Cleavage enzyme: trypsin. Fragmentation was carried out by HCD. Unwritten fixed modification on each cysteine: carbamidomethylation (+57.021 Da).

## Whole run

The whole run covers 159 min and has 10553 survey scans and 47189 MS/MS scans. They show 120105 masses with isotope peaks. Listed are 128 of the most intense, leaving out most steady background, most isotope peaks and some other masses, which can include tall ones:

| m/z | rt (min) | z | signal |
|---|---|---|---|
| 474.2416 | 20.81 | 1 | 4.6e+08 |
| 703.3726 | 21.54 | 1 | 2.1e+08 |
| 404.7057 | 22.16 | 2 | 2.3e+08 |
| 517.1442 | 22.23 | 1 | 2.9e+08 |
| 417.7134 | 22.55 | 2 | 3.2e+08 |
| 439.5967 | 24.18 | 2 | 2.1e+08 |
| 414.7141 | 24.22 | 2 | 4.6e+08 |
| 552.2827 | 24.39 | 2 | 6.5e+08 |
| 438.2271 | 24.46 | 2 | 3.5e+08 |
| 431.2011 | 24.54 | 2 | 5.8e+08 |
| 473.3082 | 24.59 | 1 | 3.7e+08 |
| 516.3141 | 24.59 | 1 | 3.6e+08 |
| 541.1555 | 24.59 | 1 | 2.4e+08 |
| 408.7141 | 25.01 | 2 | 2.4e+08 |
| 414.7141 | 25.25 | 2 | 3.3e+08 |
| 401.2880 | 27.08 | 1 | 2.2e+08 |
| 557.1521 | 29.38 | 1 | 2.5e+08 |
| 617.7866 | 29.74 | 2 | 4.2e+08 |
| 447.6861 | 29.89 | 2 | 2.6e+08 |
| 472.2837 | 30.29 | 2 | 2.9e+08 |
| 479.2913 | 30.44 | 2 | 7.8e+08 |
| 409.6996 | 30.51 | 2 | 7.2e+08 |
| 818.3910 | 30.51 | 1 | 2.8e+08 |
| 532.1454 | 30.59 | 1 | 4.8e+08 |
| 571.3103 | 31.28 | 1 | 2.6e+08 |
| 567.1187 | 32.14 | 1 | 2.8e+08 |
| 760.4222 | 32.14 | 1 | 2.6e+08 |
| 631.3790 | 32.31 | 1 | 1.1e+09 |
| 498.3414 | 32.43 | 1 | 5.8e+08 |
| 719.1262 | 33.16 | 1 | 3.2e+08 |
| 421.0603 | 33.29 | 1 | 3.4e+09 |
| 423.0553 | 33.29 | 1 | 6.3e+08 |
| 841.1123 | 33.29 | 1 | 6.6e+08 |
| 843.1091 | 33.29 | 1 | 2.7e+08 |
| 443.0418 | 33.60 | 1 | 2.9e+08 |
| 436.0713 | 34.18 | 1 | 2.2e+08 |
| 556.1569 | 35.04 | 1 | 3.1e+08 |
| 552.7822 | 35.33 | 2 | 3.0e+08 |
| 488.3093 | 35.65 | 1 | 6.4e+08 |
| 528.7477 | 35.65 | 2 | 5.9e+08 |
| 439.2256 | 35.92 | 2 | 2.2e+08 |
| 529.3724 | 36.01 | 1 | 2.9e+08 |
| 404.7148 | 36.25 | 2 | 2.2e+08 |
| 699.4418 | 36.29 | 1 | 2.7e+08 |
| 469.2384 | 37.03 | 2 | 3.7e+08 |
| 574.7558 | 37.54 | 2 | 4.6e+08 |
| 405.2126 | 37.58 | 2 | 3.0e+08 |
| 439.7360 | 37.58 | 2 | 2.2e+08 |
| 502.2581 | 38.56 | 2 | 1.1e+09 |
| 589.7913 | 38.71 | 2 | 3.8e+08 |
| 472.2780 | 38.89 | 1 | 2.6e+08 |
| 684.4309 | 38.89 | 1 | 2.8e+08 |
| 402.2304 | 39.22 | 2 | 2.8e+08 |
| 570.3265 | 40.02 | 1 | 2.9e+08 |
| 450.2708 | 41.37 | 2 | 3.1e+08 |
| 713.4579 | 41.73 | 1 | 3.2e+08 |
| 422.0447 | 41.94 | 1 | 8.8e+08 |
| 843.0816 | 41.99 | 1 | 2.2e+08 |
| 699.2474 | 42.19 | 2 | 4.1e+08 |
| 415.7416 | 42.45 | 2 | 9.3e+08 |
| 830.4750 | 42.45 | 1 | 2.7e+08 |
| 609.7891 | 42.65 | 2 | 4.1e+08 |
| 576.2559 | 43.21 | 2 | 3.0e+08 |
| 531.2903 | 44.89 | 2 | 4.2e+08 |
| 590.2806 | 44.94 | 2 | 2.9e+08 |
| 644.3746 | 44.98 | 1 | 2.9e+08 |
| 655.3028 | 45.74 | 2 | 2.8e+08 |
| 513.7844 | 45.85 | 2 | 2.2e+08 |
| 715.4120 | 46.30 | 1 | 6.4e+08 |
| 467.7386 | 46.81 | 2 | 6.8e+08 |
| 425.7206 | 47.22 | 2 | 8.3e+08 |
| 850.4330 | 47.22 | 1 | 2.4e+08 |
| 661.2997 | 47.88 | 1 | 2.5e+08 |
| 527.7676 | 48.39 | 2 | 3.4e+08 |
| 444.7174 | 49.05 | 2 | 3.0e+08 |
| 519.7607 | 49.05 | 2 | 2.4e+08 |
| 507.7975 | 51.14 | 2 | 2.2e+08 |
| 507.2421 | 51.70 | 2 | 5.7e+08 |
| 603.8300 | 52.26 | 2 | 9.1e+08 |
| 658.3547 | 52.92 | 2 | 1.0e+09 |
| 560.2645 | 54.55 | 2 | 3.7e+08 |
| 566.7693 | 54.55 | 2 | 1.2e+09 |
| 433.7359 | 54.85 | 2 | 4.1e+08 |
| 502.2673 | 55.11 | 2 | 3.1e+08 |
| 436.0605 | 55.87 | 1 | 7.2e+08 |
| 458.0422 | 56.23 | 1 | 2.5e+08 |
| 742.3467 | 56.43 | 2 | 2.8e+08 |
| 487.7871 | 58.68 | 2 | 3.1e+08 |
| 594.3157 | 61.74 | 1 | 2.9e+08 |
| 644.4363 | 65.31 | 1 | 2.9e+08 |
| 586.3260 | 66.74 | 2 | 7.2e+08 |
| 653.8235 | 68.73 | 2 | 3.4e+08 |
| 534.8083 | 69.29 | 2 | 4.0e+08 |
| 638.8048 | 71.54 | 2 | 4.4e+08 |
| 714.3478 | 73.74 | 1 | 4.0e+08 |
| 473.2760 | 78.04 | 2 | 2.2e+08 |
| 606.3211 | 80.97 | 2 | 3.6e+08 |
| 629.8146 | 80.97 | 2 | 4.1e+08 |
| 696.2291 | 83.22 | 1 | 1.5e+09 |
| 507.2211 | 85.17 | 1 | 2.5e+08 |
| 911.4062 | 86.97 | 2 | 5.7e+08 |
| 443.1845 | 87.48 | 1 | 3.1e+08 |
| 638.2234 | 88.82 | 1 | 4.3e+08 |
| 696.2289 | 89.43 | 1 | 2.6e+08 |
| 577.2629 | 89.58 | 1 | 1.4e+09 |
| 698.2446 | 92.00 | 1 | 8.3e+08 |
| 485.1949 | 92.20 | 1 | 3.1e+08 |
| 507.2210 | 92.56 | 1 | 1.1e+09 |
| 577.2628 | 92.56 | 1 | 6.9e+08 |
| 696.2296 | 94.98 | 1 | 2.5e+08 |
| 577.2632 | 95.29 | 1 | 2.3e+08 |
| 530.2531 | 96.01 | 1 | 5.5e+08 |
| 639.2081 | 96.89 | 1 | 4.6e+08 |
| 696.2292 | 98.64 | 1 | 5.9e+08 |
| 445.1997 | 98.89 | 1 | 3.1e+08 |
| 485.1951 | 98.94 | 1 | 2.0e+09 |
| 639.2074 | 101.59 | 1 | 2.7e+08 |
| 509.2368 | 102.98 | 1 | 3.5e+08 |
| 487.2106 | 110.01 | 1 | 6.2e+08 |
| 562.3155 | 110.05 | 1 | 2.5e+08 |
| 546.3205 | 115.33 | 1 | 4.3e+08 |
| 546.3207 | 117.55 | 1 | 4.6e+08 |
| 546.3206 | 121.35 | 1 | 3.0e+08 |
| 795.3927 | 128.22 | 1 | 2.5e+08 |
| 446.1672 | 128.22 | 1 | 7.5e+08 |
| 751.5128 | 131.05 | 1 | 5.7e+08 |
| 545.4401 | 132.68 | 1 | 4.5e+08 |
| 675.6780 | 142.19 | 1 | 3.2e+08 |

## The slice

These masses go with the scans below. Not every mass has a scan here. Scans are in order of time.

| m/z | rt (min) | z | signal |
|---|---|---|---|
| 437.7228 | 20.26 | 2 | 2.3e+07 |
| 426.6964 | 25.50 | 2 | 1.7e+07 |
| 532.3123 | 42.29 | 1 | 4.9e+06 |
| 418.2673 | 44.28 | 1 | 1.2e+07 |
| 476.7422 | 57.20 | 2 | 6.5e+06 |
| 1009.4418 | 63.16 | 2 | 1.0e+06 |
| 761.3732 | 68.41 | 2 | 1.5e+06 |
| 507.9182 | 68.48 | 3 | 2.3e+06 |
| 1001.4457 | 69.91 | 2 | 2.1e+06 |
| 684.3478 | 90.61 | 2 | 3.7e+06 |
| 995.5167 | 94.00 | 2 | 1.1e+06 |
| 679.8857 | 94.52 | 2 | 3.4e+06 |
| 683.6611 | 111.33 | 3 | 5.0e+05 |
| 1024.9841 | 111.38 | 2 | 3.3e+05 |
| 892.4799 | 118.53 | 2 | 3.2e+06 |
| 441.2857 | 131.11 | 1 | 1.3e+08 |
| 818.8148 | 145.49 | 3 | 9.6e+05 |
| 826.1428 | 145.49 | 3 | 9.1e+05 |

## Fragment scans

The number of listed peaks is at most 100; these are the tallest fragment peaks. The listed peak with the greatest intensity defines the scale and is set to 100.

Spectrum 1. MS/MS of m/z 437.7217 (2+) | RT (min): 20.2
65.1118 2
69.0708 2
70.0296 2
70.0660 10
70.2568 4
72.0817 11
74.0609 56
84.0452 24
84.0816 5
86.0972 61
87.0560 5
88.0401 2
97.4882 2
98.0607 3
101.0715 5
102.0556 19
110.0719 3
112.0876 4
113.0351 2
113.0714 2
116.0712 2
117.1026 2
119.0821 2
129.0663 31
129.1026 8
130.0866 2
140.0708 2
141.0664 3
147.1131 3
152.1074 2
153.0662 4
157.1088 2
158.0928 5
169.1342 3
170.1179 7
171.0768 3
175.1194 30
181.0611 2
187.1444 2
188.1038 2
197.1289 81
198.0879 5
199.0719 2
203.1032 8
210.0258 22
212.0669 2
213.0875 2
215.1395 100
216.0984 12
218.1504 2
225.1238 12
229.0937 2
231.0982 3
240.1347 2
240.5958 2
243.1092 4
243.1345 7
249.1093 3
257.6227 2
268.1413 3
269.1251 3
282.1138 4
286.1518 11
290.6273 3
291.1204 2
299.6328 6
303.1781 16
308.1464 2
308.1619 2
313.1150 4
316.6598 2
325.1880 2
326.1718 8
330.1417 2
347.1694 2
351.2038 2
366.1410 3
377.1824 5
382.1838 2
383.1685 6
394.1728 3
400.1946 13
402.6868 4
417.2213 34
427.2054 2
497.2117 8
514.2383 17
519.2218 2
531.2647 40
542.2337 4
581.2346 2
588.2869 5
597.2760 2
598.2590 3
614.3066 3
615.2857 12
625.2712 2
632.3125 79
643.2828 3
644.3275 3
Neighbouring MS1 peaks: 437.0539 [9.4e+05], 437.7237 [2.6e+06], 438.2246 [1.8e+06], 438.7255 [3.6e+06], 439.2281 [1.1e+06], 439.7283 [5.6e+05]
Annotated peaks:
175.1194	y1
303.1781	y2
417.2213	y3
531.2647	y4
632.3125	y5
316.6598	y5++
243.1345	b2
157.1088	y1-H2O
158.0928	y1-NH3
286.1518	y2-NH3
400.1946	y3-NH3
514.2383	y4-NH3
257.6227	y4-NH3++
614.3066	y5-H2O
615.2857	y5-NH3
308.1464	y5-NH3++
225.1238	b2-H2O
326.1718	b3-H2O
102.0556	a1
215.1395	a2
188.1038	int TN-CO
198.0879	int TN-H2O
216.0984	int TN
229.0937	int NN
243.1092	int NQ
330.1417	int TNN
74.0609	Imm-T
84.0452	Imm-E-H2O
86.0972	Imm-L/I
87.0560	Imm-N
101.0715	Imm-Q
112.0876	Imm-R-NH3
Rank 1: EITNNQR
Confidence: strong, 85%
Close rivals: -

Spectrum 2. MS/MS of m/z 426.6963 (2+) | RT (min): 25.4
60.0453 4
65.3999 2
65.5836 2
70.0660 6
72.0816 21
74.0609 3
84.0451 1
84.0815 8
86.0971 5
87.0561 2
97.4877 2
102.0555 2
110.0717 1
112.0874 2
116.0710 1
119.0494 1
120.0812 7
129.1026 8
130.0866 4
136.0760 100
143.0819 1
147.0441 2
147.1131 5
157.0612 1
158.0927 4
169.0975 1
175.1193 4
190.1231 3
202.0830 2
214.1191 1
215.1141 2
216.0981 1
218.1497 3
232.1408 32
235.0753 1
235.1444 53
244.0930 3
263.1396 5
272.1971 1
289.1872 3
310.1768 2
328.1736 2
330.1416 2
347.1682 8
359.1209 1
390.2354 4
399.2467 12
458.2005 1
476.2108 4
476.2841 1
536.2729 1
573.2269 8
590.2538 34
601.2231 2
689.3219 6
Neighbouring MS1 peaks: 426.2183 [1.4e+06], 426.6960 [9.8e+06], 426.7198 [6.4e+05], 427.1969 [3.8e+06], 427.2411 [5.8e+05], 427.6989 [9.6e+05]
Annotated peaks: no ion series assigned
Rank 1: no reliable match

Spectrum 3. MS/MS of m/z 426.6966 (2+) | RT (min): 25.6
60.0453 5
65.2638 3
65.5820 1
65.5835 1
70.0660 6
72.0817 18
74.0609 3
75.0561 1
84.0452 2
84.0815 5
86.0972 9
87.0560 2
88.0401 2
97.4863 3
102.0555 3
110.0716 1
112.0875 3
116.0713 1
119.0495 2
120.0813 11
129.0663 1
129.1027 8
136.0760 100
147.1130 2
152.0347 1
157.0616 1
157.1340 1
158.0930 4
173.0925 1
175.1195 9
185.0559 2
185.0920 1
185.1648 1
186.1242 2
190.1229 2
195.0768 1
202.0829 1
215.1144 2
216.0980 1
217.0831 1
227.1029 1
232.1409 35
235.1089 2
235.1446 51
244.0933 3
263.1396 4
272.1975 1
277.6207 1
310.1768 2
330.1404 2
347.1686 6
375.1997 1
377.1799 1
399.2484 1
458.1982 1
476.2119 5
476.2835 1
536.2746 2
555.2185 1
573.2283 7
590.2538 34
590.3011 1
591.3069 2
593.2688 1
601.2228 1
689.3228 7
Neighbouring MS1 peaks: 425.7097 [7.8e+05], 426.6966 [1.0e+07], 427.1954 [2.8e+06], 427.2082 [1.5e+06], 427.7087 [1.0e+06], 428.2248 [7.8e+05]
Annotated peaks: no ion series assigned
Rank 1: unknown

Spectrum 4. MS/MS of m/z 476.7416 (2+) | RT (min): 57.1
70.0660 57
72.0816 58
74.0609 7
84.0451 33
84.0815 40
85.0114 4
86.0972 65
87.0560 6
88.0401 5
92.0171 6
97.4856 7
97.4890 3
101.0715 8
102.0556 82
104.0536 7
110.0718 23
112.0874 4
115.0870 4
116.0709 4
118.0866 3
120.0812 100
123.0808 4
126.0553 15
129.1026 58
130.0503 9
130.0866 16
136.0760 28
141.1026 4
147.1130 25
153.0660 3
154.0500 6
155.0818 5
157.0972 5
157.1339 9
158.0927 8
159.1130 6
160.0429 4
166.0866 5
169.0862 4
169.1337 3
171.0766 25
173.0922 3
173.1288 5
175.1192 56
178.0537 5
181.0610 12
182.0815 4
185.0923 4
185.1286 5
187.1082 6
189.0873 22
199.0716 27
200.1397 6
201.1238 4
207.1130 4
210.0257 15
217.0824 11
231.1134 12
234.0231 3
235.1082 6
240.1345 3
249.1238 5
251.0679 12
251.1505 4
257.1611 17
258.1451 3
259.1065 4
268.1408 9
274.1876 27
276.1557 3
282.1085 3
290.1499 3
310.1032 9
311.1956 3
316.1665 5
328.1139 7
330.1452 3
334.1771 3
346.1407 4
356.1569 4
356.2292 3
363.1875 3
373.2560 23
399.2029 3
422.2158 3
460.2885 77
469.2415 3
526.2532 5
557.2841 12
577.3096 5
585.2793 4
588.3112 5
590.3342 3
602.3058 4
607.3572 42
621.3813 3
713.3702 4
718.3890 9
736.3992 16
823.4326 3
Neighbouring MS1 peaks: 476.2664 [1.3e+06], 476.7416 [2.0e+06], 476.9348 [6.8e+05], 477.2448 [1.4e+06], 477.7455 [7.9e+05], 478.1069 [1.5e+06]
Annotated peaks:
175.1192	y1
274.1876	y2
373.2560	y3
460.2885	y4
607.3572	y5
736.3992	y6
823.4326	y7
217.0824	b2
158.0927	y1-NH3
257.1611	y2-NH3
356.2292	y3-NH3
590.3342	y5-NH3
718.3890	y6-H2O
199.0716	b2-H2O
328.1139	b3-H2O
102.0556	a1
189.0873	a2
159.1130	int SV-CO
187.1082	int SV
207.1130	int FS-CO
235.1082	int FS
316.1665	int FSV-H2O
334.1771	int FSV
72.0816	Imm-V
84.0451	Imm-E-H2O
112.0874	Imm-R-NH3
120.0812	Imm-F
Rank 1: ESEFSVVR
Confidence: very strong, 99%
Close rivals: -

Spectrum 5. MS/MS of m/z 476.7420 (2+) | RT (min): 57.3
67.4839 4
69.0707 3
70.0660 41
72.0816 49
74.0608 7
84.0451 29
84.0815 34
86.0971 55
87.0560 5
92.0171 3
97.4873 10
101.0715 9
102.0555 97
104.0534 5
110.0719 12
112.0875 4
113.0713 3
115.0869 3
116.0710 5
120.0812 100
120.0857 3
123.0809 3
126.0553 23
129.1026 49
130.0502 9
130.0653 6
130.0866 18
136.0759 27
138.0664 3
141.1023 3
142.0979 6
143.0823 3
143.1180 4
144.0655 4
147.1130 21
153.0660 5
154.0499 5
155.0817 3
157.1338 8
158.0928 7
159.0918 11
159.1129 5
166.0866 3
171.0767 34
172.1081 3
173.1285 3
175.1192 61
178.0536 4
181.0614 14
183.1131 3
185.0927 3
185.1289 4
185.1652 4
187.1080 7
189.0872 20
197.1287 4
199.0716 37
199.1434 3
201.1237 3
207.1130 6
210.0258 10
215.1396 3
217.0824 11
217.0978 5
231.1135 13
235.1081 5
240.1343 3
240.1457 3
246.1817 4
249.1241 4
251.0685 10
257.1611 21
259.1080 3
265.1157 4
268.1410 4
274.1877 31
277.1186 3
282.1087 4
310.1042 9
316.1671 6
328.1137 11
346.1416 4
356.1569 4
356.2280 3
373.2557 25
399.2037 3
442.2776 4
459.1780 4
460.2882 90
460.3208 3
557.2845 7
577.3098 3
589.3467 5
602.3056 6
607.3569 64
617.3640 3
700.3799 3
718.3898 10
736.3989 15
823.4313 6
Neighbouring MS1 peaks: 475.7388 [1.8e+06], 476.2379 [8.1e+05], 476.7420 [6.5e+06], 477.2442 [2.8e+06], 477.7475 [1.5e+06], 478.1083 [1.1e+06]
The same precursor as scan 4 and at about the same time. Recurring here: scan 4's b2, y1, y2, y3, y4, y5, y6 and y7.
Annotated peaks:
175.1192	y1
274.1877	y2
373.2557	y3
460.2882	y4
607.3569	y5
736.3989	y6
823.4313	y7
217.0824	b2
158.0928	y1-NH3
257.1611	y2-NH3
356.2280	y3-NH3
442.2776	y4-H2O
589.3467	y5-H2O
718.3898	y6-H2O
199.0716	b2-H2O
328.1137	b3-H2O
102.0555	a1
189.0872	a2
159.1129	int SV-CO
187.1080	int SV
199.1434	int VV
207.1130	int FS-CO
217.0978	int FS-H2O
235.1081	int FS
249.1241	int EF-CO
259.1080	int EF-H2O
277.1186	int EF
72.0816	Imm-V
84.0451	Imm-E-H2O
112.0875	Imm-R-NH3
120.0812	Imm-F
Rank 1: ESEFSVVR
Confidence: very strong, 99%
Close rivals: -

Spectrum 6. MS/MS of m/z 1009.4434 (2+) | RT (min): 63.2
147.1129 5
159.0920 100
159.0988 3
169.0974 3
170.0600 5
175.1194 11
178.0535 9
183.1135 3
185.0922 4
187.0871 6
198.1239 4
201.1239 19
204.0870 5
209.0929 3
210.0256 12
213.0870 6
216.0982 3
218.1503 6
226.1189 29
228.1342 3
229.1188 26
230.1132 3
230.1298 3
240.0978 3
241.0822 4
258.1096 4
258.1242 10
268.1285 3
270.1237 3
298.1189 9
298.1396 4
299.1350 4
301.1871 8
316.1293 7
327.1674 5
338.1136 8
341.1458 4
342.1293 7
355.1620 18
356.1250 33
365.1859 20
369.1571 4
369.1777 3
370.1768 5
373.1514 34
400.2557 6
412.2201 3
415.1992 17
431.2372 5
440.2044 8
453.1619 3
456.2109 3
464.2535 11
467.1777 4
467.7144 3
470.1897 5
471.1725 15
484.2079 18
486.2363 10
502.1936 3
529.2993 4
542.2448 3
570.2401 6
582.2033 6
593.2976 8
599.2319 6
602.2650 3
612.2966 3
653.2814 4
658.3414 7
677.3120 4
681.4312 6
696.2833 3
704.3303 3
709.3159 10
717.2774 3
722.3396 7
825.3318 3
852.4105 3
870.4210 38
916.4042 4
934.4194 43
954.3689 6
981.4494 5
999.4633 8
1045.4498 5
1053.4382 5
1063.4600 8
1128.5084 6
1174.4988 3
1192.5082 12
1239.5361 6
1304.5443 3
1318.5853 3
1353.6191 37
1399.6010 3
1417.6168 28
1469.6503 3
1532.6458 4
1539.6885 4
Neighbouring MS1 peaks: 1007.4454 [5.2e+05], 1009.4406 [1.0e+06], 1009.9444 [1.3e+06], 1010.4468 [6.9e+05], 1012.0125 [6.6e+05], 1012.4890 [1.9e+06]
Annotated peaks:
147.1129	y1
218.1503	y2
365.1859	y3
464.2535	y4
593.2976	y5
722.3396	y6
934.4194	y8
467.7144	y8++
1063.4600	y9
1192.5082	y10
1417.6168	y12
709.3159	y12++
1532.6458	y13
229.1188	b2
415.1992	b3
486.2363	b4
301.1871	y3-CH4SO
400.2557	y4-CH4SO
529.2993	y5-CH4SO
658.3414	y6-CH4SO
704.3303	y6-H2O
870.4210	y8-CH4SO
916.4042	y8-H2O
999.4633	y9-CH4SO
1045.4498	y9-H2O
1128.5084	y10-CH4SO
1174.4988	y10-H2O
1353.6191	y12-CH4SO
1399.6010	y12-H2O
677.3120	y12-CH4SO++
1539.6885	y14-CH4SO
201.1239	a2
341.1458	int DPQ
342.1293	int EPD
355.1620	int PQE
373.1514	int WAD
470.1897	int DPQE
471.1725	int EEPD
484.2079	int PQEE
502.1936	int EWAD
570.2401	int PDEEV
696.2833	int PQEEPD
717.2774	int PDEEVM(+15.99)
159.0920	Imm-W
Rank 1: VEWADPQEEPDEEVM(+15.99)AK
Confidence: very strong, 99%
Close rivals: -

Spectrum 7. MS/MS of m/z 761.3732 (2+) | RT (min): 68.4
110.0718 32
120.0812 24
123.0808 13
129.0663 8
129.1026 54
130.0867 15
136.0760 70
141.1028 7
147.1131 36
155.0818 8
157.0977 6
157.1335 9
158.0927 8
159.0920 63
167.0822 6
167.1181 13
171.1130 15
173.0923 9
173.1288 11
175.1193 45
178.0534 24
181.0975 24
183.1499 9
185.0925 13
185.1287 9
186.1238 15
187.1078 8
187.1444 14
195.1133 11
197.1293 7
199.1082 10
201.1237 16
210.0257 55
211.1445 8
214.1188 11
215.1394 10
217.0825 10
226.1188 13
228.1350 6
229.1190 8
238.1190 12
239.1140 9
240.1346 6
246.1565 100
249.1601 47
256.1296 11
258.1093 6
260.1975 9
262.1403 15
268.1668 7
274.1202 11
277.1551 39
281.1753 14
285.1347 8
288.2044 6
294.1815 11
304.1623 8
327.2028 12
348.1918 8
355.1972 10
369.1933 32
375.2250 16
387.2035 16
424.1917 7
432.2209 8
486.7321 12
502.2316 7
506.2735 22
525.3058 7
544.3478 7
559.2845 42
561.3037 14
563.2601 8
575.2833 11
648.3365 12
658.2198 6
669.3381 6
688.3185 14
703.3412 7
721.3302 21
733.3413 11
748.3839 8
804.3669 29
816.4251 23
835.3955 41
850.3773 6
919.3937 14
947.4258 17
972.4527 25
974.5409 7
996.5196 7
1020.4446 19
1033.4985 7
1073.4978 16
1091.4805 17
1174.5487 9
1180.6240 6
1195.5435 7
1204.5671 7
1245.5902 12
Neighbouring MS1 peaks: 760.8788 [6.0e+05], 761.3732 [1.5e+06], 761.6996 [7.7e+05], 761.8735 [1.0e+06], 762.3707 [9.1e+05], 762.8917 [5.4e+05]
Annotated peaks:
175.1193	y1
246.1565	y2
559.2845	y5
835.3955	y7
972.4527	y8
486.7321	y8++
1073.4978	y9
1174.5487	y10
1245.5902	y11
277.1551	b2
348.1918	b3
158.0927	y1-NH3
669.3381	b6-H2O
249.1601	a2
110.0718	Imm-H
120.0812	Imm-F
136.0760	Imm-Y
Rank 1: YLATTHFEPTDAR
Confidence: very strong, 99%
Close rivals: -

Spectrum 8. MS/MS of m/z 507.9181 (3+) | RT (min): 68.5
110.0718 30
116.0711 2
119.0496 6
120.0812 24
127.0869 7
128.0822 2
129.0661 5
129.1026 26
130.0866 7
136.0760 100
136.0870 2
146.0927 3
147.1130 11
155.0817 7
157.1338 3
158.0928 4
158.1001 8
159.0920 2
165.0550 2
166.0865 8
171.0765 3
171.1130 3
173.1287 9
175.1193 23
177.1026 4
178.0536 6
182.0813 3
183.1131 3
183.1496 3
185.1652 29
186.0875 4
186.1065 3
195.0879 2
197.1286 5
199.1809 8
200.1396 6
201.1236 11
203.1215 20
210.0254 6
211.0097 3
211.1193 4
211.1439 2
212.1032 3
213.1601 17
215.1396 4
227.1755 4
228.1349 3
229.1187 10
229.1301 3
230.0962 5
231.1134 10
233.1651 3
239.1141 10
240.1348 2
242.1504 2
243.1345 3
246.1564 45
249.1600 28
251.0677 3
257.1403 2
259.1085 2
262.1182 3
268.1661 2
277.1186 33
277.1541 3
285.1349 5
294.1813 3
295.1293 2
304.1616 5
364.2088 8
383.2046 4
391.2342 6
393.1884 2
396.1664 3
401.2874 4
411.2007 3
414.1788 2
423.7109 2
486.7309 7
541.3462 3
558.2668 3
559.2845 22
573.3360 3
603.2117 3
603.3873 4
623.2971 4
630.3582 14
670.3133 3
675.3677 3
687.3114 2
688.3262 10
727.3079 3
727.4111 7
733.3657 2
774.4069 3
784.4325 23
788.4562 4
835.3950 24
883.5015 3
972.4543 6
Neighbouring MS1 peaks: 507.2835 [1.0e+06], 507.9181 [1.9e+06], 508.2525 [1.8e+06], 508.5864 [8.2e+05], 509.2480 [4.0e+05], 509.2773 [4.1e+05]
Same neutral mass as scan 7, in a different charge state and at about the same time. Recurring here: that scan's b2, y1, y2, y5, y7, y8 and y8++.
Annotated peaks:
175.1193	y1
246.1564	y2
559.2845	y5
688.3262	y6
835.3950	y7
972.4543	y8
486.7309	y8++
623.2971	y11++
277.1541	b2
158.0928	y1-NH3
229.1301	y2-NH3
670.3133	y6-H2O
249.1600	a2
211.1193	int TH-CO
239.1141	int TH
257.1403	int HF-CO
259.1085	int FE-H2O
277.1186	int FE
285.1349	int HF
396.1664	int HFE-H2O
411.2007	int ATTH
414.1788	int HFE
110.0718	Imm-H
120.0812	Imm-F
136.0760	Imm-Y
Rank 1: YLATTHFEPTDAR
Confidence: very strong, 99%
Close rivals: -

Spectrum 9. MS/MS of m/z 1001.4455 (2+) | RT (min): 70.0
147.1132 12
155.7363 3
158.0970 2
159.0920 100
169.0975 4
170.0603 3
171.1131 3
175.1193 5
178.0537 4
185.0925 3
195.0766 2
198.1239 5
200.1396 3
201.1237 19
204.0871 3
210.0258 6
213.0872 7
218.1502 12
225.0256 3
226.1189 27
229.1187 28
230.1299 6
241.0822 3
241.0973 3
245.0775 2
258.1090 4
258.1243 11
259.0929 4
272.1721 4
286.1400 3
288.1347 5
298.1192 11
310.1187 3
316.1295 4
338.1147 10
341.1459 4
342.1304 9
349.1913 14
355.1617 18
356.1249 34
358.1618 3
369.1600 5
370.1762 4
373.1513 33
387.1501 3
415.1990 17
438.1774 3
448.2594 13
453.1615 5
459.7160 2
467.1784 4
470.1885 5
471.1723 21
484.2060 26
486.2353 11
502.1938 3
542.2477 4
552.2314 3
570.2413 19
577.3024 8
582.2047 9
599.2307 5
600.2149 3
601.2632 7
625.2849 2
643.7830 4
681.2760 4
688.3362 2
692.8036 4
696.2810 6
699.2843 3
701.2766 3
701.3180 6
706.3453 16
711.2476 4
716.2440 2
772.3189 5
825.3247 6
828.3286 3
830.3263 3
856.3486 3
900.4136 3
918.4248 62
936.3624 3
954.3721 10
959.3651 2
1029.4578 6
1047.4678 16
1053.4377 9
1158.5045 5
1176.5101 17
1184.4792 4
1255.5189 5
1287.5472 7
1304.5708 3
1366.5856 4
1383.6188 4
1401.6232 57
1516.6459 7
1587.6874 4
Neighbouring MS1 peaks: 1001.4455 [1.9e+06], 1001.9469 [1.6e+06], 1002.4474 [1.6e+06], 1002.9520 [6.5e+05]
Against scan 6, the neutral mass is about 16.00 Da lighter. Recurring here: that scan's b2, b3, b4, y1 and y2. Shifted by that mass: scan 6's y3 to 349.1913, y4 to 448.2594, y5 to 577.3024, y6 to 706.3453, y8 to 918.4248.
Annotated peaks:
147.1132	y1
218.1502	y2
349.1913	y3
448.2594	y4
577.3024	y5
706.3453	y6
918.4248	y8
459.7160	y8++
1047.4678	y9
1176.5101	y10
1304.5708	y11
1401.6232	y12
701.3180	y12++
1516.6459	y13
1587.6874	y14
229.1187	b2
415.1990	b3
486.2353	b4
601.2632	b5
200.1396	y2-H2O
688.3362	y6-H2O
900.4136	y8-H2O
1029.4578	y9-H2O
1158.5045	y10-H2O
1287.5472	y11-NH3
643.7830	y11-H2O++
1383.6188	y12-H2O
692.8036	y12-NH3++
201.1237	a2
185.0925	int DP-CO
198.1239	int PQ-CO
213.0872	int DP
226.1189	int PQ
230.1299	int WA-CO
241.0822	int EE-H2O
245.0775	int DE
258.1090	int QE
258.1243	int WA
259.0929	int EE
288.1347	int EW-CO
298.1192	int EW-H2O
316.1295	int EW
341.1459	int DPQ
342.1304	int EPD
355.1617	int PQE
358.1618	int EEV
373.1513	int WAD
387.1501	int QEE
470.1885	int DPQE
471.1723	int EEPD
484.2060	int PQEE
502.1938	int EWAD
570.2413	int PDEEV
696.2810	int PQEEPD
159.0920	Imm-W
Rank 1: VEWADPQEEPDEEVMAK
Confidence: very strong, 99%
Close rivals: -

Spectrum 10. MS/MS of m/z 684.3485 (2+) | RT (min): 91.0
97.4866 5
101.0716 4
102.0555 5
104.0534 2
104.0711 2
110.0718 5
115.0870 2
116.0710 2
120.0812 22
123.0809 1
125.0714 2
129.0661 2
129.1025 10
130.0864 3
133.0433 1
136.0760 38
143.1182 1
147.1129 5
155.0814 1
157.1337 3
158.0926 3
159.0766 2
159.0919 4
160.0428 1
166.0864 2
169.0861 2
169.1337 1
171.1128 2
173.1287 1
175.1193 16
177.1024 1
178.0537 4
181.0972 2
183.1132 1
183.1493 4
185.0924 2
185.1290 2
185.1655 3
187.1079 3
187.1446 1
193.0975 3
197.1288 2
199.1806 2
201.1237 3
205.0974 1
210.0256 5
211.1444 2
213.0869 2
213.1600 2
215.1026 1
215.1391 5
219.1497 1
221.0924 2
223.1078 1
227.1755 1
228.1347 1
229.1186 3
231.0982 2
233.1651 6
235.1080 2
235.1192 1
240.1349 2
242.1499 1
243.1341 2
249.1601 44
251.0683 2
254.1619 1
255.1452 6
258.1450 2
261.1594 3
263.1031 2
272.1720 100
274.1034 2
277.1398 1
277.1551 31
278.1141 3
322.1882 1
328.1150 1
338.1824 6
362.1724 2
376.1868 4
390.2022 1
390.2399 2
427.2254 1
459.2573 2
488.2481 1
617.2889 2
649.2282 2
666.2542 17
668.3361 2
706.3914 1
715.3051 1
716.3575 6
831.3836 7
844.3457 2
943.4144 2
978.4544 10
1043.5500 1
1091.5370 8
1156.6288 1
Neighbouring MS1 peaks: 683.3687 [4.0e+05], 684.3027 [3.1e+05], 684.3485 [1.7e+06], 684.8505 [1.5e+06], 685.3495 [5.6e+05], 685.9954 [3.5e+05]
Annotated peaks:
175.1193	y1
272.1720	y2
488.2481	y4
617.2889	y5
716.3575	y6
831.3836	y7
978.4544	y8
1091.5370	y9
277.1551	b2
390.2399	b3
158.0926	y1-NH3
254.1619	y2-H2O
255.1452	y2-NH3
249.1601	a2
185.0924	int DP-CO
187.1079	int DV-CO
201.1237	int VE-CO
213.0869	int DP
215.1026	int DV
229.1186	int VE
231.0982	int ET
233.1651	int IF-CO
235.1080	int FD-CO
261.1594	int IF
263.1031	int FD
362.1724	int FDV
376.1868	int IFD
102.0555	Imm-E
120.0812	Imm-F
136.0760	Imm-Y
Rank 1: IYIFDVETDPR
Confidence: very strong, 99%
Close rivals: -

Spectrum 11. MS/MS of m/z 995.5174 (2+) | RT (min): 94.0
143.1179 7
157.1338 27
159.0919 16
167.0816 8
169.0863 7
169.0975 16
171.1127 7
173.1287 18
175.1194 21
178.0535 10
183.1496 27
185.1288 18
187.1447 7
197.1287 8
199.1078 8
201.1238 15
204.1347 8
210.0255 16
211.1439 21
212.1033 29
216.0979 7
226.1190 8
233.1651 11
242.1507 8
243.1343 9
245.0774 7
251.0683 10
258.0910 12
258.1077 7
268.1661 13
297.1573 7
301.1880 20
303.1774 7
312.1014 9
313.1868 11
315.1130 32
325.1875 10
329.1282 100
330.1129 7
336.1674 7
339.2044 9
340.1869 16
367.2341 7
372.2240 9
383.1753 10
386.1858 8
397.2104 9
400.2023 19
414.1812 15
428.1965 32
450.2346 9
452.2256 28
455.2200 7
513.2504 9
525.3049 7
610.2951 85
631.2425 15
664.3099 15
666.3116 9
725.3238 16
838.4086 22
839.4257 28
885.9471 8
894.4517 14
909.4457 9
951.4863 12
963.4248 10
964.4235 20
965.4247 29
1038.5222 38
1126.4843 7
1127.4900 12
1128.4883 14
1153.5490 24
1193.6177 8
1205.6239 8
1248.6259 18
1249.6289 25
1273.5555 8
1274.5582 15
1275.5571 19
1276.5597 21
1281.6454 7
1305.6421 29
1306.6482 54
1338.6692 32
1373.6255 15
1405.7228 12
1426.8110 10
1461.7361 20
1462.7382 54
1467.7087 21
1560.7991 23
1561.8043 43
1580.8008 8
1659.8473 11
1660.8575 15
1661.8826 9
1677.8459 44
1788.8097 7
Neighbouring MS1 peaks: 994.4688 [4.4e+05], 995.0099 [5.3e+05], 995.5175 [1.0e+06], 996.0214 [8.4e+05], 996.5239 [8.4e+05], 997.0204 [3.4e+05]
Annotated peaks:
175.1194	y1
452.2256	y3
909.4457	y7
1248.6259	y10
1305.6421	y11
1461.7361	y13
1560.7991	y14
258.0910	b2
329.1282	b3
428.1965	b4
400.2023	a4
1249.6289	y10 isotope
1306.6482	y11 isotope
1462.7382	y13 isotope
1561.8043	y14 isotope
Rank 1: CPAVVGVGPIEQLTDYNR selected as M+2
Confidence: strong, 90%
Close rivals: -

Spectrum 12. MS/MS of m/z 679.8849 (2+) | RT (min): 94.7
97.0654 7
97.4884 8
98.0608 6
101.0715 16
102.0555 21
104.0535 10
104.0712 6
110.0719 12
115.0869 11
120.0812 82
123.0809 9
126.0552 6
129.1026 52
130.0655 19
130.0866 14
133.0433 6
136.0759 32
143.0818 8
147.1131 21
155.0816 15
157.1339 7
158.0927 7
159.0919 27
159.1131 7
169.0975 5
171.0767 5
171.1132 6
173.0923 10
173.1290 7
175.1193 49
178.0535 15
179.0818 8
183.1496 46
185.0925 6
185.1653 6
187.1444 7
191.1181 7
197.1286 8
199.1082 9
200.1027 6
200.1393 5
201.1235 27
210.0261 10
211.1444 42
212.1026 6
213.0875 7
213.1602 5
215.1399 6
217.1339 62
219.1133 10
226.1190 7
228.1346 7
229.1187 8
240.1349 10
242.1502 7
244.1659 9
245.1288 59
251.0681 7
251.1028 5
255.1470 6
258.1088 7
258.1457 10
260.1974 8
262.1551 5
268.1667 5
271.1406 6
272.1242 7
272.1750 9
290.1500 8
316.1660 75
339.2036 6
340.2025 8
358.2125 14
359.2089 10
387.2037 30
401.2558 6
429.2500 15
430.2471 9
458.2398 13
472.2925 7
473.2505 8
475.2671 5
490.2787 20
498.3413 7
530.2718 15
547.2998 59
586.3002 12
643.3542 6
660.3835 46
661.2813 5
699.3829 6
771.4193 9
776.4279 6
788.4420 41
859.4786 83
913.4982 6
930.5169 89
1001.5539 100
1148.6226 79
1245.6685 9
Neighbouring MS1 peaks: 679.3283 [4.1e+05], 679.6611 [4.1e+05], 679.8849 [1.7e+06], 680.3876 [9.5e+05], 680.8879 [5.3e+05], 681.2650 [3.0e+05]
Annotated peaks:
175.1193	y1
490.2787	y4
547.2998	y5
660.3835	y6
788.4420	y7
859.4786	y8
430.2471	y8++
930.5169	y9
1001.5539	y10
1148.6226	y11
1245.6685	y12
211.1444	b2
358.2125	b3
429.2500	b4
699.3829	b7
158.0927	y1-NH3
473.2505	y4-NH3
530.2718	y5-NH3
643.3542	y6-NH3
771.4193	y7-NH3
913.4982	y9-NH3
340.2025	b3-H2O
183.1496	a2
401.2558	a4
115.0869	int AA-CO
143.0818	int AA
155.0816	int GP
169.0975	int PA
171.1132	int IG
191.1181	int FA-CO
200.1027	int AQ
217.1339	int PF-CO
219.1133	int FA
226.1190	int GPA
242.1502	int QI
245.1288	int PF
268.1667	int IGP
271.1406	int AAQ
290.1500	int FAA
316.1660	int PFA
339.2036	int IGPA
387.2037	int PFAA
458.2398	int PFAAA
586.3002	int PFAAAQ
101.0715	Imm-Q
120.0812	Imm-F
Rank 1: LPFAAAQIGPAFR
Confidence: very strong, 99%
Close rivals: -

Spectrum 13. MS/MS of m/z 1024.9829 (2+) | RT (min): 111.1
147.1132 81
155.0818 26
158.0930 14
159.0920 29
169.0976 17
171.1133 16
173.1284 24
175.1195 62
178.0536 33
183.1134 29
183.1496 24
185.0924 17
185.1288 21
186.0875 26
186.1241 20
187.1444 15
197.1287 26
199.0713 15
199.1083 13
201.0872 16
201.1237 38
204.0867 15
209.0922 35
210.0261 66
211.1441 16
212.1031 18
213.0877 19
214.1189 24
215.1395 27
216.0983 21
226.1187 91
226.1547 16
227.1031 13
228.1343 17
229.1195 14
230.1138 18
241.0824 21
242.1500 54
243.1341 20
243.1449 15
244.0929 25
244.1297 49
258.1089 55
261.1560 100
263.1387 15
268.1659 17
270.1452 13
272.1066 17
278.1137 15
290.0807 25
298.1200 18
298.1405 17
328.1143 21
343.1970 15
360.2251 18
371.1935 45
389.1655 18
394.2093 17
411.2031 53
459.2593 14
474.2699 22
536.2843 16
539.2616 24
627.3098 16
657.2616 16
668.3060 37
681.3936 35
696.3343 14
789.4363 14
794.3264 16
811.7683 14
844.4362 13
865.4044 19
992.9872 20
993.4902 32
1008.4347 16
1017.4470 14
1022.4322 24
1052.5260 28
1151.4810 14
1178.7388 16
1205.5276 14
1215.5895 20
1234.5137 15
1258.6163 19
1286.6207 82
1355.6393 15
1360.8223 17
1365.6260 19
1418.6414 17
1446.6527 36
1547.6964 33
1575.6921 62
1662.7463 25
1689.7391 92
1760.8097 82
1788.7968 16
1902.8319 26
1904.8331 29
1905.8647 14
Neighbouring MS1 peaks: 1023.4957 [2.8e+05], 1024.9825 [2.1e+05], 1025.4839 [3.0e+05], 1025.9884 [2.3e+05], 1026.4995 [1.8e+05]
Annotated peaks:
147.1132	y1
261.1560	y2
360.2251	y3
474.2699	y4
298.1200	b2
411.2031	b3
539.2616	b4
668.3060	b5
1052.5260	b8
1215.5895	b9
1286.6207	b10
1446.6527	b11
1575.6921	b12
1689.7391	b13
1788.7968	b14
1902.8319	b15
243.1449	y2-H2O
244.1297	y2-NH3
343.1970	y3-NH3
1547.6964	a12
1760.8097	a14
371.1935	int LQE
159.0920	Imm-W
Rank 1: (-17.03)-QWLQEIDRYACENVNK
Confidence: very strong, 99%
Close rivals: -

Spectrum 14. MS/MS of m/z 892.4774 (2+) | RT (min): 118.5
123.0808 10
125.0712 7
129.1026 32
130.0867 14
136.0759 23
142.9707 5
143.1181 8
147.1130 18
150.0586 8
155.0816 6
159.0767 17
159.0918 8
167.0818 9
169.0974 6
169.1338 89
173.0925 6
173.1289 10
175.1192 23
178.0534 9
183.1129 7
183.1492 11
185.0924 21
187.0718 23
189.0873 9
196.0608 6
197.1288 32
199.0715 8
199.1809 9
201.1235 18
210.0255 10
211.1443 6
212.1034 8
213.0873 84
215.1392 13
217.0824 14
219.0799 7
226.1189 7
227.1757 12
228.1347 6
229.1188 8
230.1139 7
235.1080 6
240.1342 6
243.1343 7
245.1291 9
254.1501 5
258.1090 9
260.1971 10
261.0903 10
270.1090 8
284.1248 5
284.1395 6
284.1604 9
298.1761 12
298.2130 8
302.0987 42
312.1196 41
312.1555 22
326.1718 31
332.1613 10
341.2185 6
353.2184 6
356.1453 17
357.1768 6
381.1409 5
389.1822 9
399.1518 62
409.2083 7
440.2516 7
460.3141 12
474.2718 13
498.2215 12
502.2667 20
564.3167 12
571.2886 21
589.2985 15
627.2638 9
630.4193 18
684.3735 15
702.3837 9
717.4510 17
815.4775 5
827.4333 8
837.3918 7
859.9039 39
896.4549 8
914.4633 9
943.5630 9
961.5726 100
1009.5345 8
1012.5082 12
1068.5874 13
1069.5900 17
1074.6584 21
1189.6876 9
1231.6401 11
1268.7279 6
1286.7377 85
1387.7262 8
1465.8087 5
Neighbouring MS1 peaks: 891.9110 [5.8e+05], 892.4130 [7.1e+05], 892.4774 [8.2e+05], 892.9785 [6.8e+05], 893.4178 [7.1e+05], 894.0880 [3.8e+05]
Annotated peaks: no ion series assigned
Rank 1: unassigned

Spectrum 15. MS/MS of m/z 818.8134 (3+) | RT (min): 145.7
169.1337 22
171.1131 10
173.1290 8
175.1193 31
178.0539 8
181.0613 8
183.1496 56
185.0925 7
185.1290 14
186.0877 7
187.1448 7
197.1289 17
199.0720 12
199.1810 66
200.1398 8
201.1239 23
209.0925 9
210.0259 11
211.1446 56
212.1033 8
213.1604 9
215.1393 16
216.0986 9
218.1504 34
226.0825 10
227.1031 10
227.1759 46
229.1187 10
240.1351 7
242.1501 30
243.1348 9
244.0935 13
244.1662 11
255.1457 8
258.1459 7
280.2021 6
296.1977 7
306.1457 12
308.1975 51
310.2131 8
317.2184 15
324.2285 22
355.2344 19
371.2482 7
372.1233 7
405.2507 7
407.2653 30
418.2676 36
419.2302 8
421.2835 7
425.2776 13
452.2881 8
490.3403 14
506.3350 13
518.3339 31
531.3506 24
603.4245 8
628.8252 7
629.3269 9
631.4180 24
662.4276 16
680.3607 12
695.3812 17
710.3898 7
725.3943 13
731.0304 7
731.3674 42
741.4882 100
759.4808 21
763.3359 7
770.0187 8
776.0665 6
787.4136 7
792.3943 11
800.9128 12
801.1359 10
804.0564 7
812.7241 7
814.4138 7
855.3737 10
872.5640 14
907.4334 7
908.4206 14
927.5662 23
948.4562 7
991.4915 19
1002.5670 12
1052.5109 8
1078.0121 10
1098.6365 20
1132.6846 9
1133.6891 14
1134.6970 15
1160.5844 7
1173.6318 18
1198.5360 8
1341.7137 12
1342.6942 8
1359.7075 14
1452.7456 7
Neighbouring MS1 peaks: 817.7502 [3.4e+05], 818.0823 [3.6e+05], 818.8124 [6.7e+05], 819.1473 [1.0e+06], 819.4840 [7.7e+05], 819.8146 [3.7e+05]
Annotated peaks:
218.1504	y2
317.2184	y3
418.2676	y4
531.3506	y5
741.4882	y7
371.2482	y7++
927.5662	y8
1098.6365	y10
1341.7137	y12
227.1759	b2
355.2344	b3
452.2881	b4
662.4276	b6
759.4808	b7
872.5640	b8
200.1398	y2-H2O
201.1239	y2-NH3
1452.7456	y13-NH3
199.1810	a2
308.1975	int PPL
324.2285	int LPI
405.2507	int PPLP
421.2835	int PLPI
425.2776	int PLLT
518.3339	int PPLPI
631.4180	int PPLPIL
Rank 1: LLQPPLPILQNEGNWPLLTVAK
Confidence: very strong, 99%
Close rivals: -

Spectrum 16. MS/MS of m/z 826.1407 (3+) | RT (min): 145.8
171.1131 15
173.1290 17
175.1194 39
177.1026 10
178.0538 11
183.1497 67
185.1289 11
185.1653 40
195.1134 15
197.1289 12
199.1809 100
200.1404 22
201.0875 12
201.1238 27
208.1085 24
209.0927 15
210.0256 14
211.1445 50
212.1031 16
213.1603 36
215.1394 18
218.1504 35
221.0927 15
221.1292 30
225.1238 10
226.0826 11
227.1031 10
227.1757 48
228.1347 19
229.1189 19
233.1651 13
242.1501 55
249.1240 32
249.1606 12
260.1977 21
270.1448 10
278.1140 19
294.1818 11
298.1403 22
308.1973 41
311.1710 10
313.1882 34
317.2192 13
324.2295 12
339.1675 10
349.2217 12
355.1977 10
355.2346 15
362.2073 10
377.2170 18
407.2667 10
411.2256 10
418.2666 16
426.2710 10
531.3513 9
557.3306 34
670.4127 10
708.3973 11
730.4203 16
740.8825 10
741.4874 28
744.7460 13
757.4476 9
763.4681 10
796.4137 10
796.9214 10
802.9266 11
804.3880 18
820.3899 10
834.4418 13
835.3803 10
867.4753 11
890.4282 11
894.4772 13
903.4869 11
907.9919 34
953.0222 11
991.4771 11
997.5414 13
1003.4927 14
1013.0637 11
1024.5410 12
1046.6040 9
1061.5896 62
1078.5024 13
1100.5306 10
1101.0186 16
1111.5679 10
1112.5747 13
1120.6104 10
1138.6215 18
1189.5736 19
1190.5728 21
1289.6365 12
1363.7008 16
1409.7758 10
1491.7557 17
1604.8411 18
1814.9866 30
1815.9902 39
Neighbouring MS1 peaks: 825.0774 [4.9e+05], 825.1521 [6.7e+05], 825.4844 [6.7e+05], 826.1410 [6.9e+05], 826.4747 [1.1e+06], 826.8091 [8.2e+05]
Compared with scan 15, the neutral mass is about 21.98 Da heavier. The peaks in common include scan 15's b2, b3, y2, y3, y4, y5 and y7. Shifted by that mass: that scan's y12 to 1363.7008.
Annotated peaks:
218.1504	y2
317.2192	y3
418.2666	y4
531.3513	y5
741.4874	y7
1363.7008	y12
1491.7557	y13
1604.8411	y14
802.9266	y14++
1814.9866	y16
907.9919	y16++
1013.0637	y18++
1061.5896	y19++
227.1757	b2
355.2346	b3
200.1404	y2-H2O
201.1238	y2-NH3
199.1809	a2
308.1973	int PPL
324.2295	int LPI
1815.9902	y16 isotope
Rank 1: LLQPPLPILQNEGNWPLLTVAK, carrying a sodium ion in place of a proton (+21.982 Da) at an undetermined site
Confidence: strong, 90%
Close rivals: -

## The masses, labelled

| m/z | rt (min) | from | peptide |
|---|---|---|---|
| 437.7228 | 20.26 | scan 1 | EITNNQR |
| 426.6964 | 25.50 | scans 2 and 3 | not assigned |
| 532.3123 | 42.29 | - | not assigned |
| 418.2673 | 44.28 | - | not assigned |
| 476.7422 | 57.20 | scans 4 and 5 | ESEFSVVR |
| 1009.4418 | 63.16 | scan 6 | VEWADPQEEPDEEVM(+15.99)AK |
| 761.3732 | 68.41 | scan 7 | YLATTHFEPTDAR |
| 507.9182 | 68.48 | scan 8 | YLATTHFEPTDAR |
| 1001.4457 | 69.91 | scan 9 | VEWADPQEEPDEEVMAK |
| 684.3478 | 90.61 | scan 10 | IYIFDVETDPR |
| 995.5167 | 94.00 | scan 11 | CPAVVGVGPIEQLTDYNR selected as M+2 |
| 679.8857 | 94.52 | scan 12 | LPFAAAQIGPAFR |
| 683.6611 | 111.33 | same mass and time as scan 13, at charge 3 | (-17.03)-QWLQEIDRYACENVNK |
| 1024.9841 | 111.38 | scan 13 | (-17.03)-QWLQEIDRYACENVNK |
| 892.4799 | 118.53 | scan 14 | not assigned |
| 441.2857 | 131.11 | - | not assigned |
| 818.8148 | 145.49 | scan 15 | LLQPPLPILQNEGNWPLLTVAK |
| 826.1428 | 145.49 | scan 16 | LLQPPLPILQNEGNWPLLTVAK plus a sodium ion in place of a proton (+21.982 Da), site not determined |